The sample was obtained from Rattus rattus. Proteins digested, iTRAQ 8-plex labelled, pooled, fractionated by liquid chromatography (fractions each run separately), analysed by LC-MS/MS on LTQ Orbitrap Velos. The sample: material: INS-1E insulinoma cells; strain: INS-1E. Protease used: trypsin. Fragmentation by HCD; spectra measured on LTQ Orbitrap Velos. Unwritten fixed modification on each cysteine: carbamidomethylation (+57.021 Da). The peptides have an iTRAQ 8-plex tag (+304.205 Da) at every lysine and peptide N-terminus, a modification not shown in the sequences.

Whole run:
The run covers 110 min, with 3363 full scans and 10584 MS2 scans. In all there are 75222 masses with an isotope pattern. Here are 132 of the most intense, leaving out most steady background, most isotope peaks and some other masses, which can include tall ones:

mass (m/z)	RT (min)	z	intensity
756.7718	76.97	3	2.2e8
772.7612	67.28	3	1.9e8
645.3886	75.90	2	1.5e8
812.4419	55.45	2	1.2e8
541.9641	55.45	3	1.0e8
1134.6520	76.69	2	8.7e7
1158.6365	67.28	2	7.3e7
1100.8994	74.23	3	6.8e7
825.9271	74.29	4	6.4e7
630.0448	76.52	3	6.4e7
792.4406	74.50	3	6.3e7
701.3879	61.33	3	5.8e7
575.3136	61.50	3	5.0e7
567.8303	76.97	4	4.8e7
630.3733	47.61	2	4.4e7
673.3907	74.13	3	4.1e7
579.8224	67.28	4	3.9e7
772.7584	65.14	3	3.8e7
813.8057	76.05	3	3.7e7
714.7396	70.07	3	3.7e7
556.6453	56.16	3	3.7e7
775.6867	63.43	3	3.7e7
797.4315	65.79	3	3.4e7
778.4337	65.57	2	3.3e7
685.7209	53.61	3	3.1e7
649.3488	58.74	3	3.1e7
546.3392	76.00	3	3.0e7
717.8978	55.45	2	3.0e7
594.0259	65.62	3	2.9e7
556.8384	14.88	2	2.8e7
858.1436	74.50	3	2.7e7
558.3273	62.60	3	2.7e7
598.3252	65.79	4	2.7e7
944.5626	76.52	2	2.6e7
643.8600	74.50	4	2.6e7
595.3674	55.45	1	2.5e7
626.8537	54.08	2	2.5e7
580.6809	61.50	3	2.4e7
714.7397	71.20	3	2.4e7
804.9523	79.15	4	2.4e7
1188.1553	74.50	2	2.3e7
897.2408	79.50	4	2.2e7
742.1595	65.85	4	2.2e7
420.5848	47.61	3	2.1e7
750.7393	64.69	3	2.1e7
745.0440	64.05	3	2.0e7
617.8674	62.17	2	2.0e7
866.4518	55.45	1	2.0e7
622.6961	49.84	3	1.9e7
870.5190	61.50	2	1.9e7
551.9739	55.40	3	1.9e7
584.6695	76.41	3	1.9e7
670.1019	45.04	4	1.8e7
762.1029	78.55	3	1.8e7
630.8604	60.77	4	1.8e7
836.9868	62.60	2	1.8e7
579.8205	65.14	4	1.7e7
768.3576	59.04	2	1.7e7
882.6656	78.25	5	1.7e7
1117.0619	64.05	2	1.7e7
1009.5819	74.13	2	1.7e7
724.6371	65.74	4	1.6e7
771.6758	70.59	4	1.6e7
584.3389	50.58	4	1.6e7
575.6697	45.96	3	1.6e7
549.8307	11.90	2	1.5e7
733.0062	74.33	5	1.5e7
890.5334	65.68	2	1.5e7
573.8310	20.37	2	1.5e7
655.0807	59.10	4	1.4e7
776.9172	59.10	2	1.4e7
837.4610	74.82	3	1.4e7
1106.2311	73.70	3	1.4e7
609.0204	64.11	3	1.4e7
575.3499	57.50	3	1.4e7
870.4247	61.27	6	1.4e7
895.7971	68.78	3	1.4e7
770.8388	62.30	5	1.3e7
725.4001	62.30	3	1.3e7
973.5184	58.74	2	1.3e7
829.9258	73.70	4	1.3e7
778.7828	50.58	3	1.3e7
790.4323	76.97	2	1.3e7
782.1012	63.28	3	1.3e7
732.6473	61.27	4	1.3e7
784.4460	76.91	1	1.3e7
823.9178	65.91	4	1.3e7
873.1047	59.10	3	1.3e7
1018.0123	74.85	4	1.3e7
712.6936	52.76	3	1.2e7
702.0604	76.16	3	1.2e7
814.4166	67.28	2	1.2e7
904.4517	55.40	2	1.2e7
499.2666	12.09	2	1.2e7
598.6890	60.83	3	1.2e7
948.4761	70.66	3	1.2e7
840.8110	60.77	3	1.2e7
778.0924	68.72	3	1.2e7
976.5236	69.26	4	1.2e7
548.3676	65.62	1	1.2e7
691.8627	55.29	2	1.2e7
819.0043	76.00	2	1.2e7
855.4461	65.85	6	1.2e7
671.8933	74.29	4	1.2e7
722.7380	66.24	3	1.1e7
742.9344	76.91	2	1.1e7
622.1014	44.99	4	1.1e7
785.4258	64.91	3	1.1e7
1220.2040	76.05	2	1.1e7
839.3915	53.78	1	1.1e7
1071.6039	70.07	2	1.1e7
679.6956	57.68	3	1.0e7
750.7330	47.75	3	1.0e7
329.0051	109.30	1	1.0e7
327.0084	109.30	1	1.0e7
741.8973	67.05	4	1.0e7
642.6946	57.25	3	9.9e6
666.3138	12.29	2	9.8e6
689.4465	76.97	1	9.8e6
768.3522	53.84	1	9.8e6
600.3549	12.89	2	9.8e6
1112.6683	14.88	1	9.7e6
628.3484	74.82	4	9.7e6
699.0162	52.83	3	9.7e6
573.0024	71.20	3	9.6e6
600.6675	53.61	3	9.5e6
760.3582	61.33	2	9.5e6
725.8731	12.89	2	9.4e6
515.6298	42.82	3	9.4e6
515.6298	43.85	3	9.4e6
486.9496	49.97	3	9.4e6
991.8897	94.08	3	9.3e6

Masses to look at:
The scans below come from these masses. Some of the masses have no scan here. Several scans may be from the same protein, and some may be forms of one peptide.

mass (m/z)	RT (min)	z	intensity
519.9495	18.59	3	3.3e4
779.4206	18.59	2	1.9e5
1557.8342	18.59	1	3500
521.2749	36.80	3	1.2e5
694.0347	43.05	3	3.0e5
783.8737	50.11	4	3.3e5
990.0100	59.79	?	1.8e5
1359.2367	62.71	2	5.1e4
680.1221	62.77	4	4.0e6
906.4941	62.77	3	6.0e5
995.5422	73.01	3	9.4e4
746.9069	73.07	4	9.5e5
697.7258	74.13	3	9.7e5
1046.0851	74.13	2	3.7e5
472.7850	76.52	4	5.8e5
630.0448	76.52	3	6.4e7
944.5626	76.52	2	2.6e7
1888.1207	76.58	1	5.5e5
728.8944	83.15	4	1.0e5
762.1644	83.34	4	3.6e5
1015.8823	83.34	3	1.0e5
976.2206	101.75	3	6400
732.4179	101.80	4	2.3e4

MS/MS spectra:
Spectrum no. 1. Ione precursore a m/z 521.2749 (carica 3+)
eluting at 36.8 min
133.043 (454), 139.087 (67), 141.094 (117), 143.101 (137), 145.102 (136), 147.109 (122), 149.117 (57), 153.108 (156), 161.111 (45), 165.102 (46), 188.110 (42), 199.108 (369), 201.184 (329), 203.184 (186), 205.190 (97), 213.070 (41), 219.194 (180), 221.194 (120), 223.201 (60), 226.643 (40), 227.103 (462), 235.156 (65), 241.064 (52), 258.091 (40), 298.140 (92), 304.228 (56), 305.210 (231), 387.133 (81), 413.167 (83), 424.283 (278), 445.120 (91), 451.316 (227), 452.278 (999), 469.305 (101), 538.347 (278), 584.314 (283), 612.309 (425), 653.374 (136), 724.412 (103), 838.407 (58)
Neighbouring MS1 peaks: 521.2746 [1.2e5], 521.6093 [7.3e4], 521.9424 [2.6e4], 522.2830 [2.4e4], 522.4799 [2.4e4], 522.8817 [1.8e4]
Proposed sequence: FCPEADSK
Match confidence: secure, 99%
Assigned peaks:
y1 451.32
y2 538.35
y3 653.37
y4 724.41
b1 452.28
b2 612.31
b4 838.41
a1 424.28
a2 584.31
int PE-28 199.11
int PE 227.10
int CP 258.09
int PEA 298.14
int CPE 387.13
int PEAD 413.17
C(cam) immonium 133.04
cleaved tag 305.21

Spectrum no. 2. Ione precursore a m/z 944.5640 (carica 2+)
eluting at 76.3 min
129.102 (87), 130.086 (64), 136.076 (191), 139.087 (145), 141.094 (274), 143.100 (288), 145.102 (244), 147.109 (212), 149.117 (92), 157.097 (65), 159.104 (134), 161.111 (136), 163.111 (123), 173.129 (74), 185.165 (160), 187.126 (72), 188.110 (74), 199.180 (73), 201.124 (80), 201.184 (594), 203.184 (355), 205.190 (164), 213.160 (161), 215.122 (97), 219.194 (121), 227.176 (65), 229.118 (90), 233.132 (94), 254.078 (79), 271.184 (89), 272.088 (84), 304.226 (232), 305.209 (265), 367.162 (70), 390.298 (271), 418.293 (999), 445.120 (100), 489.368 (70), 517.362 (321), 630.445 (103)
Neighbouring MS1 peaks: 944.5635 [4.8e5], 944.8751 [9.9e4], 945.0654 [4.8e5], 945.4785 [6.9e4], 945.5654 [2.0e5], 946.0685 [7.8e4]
Proposed sequence: IVLLDSSLEYK
Match confidence: probable, 90%
Assigned peaks:
b1 418.29
b2 517.36
b3 630.45
a1 390.30
a2 489.37
Y immonium 136.08
cleaved tag 305.21

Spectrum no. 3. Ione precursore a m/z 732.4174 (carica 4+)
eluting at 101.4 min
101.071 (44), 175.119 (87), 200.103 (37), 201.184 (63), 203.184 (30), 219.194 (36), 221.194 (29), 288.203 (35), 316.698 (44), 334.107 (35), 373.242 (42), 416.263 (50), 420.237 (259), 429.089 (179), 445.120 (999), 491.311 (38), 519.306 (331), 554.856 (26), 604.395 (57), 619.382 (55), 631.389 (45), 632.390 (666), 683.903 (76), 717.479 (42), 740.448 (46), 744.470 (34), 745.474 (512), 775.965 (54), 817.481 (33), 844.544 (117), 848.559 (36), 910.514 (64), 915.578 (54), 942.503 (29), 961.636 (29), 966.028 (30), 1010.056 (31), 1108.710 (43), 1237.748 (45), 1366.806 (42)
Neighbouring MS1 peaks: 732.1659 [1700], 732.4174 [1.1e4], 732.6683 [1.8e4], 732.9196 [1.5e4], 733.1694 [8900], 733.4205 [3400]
Proposed sequence: DVLLVAQGEM[+15.9949]ALEEFLKQIR
Match confidence: secure, 99%
Assigned peaks:
y1 175.12
y2 288.20
y3 416.26
y4 848.56
y5 961.64
y6 1108.71
y6^2 554.86
y7 1237.75
y7^2 619.38
y8 1366.81
y8^2 683.90
y9^2 740.45
y10^2 775.97
y13^2 942.50
b1 420.24
b2 519.31
b3 632.39
b4 745.47
b5 844.54
b6 915.58
y13-64^2 910.51
a2 491.31
a3 604.40
a4 717.48
int AQ 200.10
int GEM[+15.9949] 334.11
Q immonium 101.07

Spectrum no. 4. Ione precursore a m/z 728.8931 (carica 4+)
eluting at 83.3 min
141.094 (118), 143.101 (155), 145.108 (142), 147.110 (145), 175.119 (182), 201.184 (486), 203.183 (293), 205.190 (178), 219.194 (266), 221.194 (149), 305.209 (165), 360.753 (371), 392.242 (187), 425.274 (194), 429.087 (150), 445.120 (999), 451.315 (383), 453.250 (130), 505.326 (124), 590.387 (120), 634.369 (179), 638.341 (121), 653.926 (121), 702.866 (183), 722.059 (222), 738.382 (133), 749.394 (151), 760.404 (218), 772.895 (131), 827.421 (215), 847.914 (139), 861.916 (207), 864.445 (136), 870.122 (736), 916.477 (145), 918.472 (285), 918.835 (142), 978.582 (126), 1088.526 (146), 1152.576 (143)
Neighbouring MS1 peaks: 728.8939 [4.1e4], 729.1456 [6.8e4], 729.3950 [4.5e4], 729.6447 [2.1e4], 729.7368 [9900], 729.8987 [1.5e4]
Proposed sequence: SIEDRIQEEASCLVEELRK
Match confidence: secure, 99%
Assigned peaks:
y1 451.32
y3^2 360.75
y4^2 425.27
y5 978.58
y15^3 722.06
y16^3 760.40
b1 392.24
b2 505.33
b3 634.37
b4 749.39
b5^2 453.25
b8^2 638.34
b9^2 702.87
b10^2 738.38
b12^2 861.92
y2-17 590.39
b11-18^2 772.90
b16-17^2 1088.53
cleaved tag 305.21

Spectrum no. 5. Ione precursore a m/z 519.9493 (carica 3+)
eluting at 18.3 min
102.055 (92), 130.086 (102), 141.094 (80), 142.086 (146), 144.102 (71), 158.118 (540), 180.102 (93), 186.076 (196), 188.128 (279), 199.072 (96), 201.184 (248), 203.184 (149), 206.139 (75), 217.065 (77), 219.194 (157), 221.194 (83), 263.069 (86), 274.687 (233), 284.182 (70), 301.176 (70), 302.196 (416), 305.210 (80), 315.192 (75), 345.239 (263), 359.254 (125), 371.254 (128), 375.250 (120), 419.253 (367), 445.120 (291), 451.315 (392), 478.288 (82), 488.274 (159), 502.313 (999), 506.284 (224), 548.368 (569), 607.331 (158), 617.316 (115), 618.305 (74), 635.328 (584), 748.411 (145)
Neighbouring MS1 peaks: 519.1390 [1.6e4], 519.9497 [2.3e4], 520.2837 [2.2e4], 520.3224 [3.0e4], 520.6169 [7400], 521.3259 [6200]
Proposed sequence: NSELM[+15.9949]DPK
Match confidence: secure, 99%
Assigned peaks:
y1 451.32
y2 548.37
y2^2 274.69
b1 419.25
b2 506.28
b3 635.33
b4 748.41
b2-18 488.27
b3-18 617.32
b3-17 618.31
a2 478.29
a3 607.33
E immonium 102.06
cleaved tag 305.21

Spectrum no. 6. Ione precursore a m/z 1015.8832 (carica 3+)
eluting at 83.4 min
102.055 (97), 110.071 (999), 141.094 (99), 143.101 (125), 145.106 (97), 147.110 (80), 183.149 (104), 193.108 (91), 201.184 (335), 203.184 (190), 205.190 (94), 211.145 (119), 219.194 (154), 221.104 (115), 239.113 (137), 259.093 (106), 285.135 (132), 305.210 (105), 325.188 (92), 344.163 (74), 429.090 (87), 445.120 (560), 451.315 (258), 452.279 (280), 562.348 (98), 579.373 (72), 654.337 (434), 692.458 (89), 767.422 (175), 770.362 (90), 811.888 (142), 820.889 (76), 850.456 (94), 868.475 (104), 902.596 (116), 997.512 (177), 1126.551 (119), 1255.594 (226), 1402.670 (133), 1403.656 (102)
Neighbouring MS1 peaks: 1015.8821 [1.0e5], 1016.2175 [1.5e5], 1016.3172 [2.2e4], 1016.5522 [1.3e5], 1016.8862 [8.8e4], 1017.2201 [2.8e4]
Proposed sequence: FSDLTEEEFHTIYLNPLLQK
Match confidence: secure, 99%
Assigned peaks:
y1 451.32
y2 579.37
y3 692.46
y5 902.60
b1 452.28
b3 654.34
b4 767.42
b5 868.48
b6 997.51
b7 1126.55
b8 1255.59
b9 1402.67
b10^2 770.36
b11^2 820.89
y2-17 562.35
b5-18 850.46
b11-18^2 811.89
int PL-28 183.15
int PL 211.15
int HT-18 221.10
int HT 239.11
int EE 259.09
int FH 285.14
int LNP 325.19
E immonium 102.06
H immonium 110.07
cleaved tag 305.21
b9 isotope 1403.66

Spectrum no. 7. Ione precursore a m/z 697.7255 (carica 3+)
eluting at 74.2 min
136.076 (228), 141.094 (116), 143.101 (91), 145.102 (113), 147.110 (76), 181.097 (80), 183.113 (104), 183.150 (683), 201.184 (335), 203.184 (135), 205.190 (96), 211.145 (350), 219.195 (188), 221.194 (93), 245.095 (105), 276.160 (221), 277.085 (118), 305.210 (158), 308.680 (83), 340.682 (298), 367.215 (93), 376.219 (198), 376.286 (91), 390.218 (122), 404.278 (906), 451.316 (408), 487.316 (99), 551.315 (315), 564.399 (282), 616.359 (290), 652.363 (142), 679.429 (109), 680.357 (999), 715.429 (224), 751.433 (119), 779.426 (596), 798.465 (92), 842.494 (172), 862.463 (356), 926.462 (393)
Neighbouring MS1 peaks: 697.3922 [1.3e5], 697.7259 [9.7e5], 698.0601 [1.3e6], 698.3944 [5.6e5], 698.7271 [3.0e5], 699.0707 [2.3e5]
Proposed sequence: VM[+15.9949]EVM[+15.9949]PLIYDLK
Match confidence: secure, 99%
Assigned peaks:
y1 451.32
y2 564.40
y3 679.43
y4 842.49
b1 404.28
b2 551.32
b3 680.36
b4 779.43
b5 926.46
b2-64 487.32
b3-64 616.36
b4-64 715.43
b5-64 862.46
a1 376.29
a3 652.36
a4 751.43
int PL-28 183.15
int PL 211.15
int M[+15.9949]P 245.10
int M[+15.9949]E 277.09
Y immonium 136.08
cleaved tag 305.21

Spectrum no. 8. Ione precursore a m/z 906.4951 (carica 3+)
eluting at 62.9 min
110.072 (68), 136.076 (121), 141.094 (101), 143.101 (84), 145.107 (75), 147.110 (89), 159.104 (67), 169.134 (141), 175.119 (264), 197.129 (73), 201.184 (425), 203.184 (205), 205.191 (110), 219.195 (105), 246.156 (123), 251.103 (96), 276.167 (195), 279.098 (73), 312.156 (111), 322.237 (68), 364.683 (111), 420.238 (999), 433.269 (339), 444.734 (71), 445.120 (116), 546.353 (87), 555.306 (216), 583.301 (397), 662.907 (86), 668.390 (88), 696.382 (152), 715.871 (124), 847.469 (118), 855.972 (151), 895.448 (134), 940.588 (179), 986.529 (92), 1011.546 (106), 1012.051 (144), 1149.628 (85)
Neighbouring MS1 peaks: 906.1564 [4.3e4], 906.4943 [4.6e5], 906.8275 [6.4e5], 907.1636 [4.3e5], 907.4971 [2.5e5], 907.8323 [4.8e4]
Proposed sequence: DYIPVDQEELRDYVKAR
Match confidence: secure, 99%
Assigned peaks:
y1 175.12
y2 246.16
y5 940.59
y8^2 662.91
y11^2 855.97
y14^2 1011.55
y16^2 1149.63
b1 420.24
b2 583.30
b3 696.38
y11-17^2 847.47
a2 555.31
a3 668.39
int PV-28 169.13
int PV 197.13
int DY-28 251.10
int DY 279.10
int PVD 312.16
Y immonium 136.08
y14^2 isotope 1012.05

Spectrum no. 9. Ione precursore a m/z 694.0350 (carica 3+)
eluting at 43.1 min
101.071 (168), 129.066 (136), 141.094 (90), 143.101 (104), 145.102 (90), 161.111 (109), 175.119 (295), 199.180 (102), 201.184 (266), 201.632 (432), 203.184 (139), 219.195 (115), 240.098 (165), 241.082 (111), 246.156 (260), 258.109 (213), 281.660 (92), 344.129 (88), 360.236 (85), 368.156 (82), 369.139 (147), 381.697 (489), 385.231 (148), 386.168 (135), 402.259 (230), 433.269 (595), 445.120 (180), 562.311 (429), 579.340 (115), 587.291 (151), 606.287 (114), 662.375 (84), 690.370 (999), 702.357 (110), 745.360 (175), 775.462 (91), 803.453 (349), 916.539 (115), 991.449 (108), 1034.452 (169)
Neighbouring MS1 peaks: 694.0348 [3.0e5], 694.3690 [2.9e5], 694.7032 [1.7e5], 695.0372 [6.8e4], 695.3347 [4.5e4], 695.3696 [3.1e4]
Proposed sequence: QEQILLSSDSASDRAR
Match confidence: secure, 99%
Assigned peaks:
y1 175.12
y2 246.16
y3 402.26
y3^2 201.63
y7^2 381.70
b1 433.27
b2 562.31
b3 690.37
b4 803.45
b5 916.54
y3-17 385.23
y5-17 587.29
y7-17 745.36
y10-17 1034.45
a3 662.38
a4 775.46
int EQ-18 240.10
int EQ 258.11
Q immonium 101.07

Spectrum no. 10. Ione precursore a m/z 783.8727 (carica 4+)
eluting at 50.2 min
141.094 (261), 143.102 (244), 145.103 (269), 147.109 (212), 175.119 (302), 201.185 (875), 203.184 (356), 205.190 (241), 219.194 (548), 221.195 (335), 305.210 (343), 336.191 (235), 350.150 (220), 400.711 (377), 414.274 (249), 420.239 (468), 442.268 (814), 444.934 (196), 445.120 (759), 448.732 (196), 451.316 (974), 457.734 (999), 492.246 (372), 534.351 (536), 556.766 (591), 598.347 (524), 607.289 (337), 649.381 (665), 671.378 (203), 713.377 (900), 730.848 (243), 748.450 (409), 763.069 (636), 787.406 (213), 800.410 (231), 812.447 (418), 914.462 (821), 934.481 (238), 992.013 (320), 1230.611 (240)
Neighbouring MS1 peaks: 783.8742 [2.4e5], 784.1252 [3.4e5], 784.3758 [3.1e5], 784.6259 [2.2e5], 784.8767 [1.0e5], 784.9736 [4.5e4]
Proposed sequence: HTQENCETWGVN[+0.9840]GETGTLVDM[+15.9949]K at M+1
Match confidence: favoured, 75%
Assigned peaks:
y1 451.32
y2 598.35
y3 713.38
y4 812.45
b1 442.27
b3 671.38
b3^2 336.19
b4 800.41
b4^2 400.71
b5 914.46
b5^2 457.73
y2-64 534.35
y3-64 649.38
y4-64 748.45
b5-18^2 448.73
a1 414.27
cleaved tag 305.21

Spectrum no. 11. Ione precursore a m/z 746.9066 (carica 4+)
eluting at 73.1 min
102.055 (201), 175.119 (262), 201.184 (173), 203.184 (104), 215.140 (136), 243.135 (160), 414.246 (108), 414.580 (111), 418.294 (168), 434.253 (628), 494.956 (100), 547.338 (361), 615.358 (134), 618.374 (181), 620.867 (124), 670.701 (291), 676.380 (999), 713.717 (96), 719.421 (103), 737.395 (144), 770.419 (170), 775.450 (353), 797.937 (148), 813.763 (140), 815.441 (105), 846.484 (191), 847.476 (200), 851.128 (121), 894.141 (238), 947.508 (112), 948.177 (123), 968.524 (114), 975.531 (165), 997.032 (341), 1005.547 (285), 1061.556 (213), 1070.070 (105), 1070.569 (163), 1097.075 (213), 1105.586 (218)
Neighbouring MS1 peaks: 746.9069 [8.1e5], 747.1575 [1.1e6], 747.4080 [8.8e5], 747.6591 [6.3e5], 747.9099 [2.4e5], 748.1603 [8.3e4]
Proposed sequence: ELEVAEGGGQVELERLRAEAQQLR
Match confidence: probable, 90%
Assigned peaks:
y1 175.12
y5 615.36
y7 815.44
y10^2 620.87
y10^3 414.25
y12^3 494.96
y18^2 1005.55
y18^3 670.70
y19^2 1070.07
y19^3 713.72
y20^2 1105.59
y20^3 737.40
y21^3 770.42
y23^3 851.13
b1 434.25
b2 547.34
b3 676.38
b4 775.45
b5 846.48
b6 975.53
y13-17^2 797.94
y14-17^2 847.48
y17-17^2 968.52
y18-17^2 997.03
y19-17^2 1061.56
y20-17^2 1097.08
int LE-28 215.14
int LE 243.14
E immonium 102.06
y10^3 isotope 414.58
y19^2 isotope 1070.57

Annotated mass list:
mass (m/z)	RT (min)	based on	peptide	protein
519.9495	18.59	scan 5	NSELM[+15.9949]DPK	Glg1
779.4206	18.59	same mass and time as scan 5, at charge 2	NSELM[+15.9949]DPK	Glg1
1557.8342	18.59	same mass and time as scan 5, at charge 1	NSELM[+15.9949]DPK	Glg1
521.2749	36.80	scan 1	FCPEADSK	Glg1
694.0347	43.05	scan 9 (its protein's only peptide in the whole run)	QEQILLSSDSASDRAR	Arhgef16 (rests on one peptide)
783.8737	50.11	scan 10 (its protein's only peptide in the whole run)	HTQENCETWGVN[+0.9840]GETGTLVDM[+15.9949]K at M+1 (uncertain)	Cct3, if the peptide is right (rests on one peptide)
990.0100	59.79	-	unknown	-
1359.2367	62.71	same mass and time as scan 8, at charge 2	DYIPVDQEELRDYVKAR	Dync1h1
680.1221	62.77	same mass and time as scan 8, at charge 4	DYIPVDQEELRDYVKAR	Dync1h1
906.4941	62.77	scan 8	DYIPVDQEELRDYVKAR	Dync1h1
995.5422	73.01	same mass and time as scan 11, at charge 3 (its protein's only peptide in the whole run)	ELEVAEGGGQVELERLRAEAQQLR	Cdc37 (rests on one peptide)
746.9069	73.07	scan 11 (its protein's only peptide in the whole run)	ELEVAEGGGQVELERLRAEAQQLR	Cdc37 (rests on one peptide)
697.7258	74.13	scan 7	VM[+15.9949]EVM[+15.9949]PLIYDLK	Pdpr
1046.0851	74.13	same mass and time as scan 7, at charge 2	VM[+15.9949]EVM[+15.9949]PLIYDLK	Pdpr
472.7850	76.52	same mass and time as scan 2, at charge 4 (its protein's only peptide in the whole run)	IVLLDSSLEYK	Cct3 (rests on one peptide)
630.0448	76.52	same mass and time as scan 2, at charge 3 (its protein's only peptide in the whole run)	IVLLDSSLEYK	Cct3 (rests on one peptide)
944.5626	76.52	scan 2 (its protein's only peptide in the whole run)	IVLLDSSLEYK	Cct3 (rests on one peptide)
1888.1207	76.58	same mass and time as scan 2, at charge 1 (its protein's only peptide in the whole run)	IVLLDSSLEYK	Cct3 (rests on one peptide)
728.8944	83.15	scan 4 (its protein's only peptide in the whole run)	SIEDRIQEEASCLVEELRK	Cyp2c55 (rests on one peptide)
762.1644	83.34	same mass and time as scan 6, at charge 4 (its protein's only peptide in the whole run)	FSDLTEEEFHTIYLNPLLQK	Ctsf (rests on one peptide)
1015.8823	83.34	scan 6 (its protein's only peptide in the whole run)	FSDLTEEEFHTIYLNPLLQK	Ctsf (rests on one peptide)
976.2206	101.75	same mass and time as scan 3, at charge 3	DVLLVAQGEM[+15.9949]ALEEFLKQIR	Dync1h1
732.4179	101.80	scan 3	DVLLVAQGEM[+15.9949]ALEEFLKQIR	Dync1h1

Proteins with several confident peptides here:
- Scans 1 and 5: 2 peptides of Golgi apparatus protein 1 (Glg1, Q62638, Rattus norvegicus). These scans cover residues 883-890 and 901-908 of its 1171 residues.
- Scans 3 and 8: 2 peptides of Cytoplasmic dynein 1 heavy chain 1 (Dync1h1, P38650, Rattus norvegicus). These scans cover residues 1446-1465 and 2878-2894 of its 4644 residues.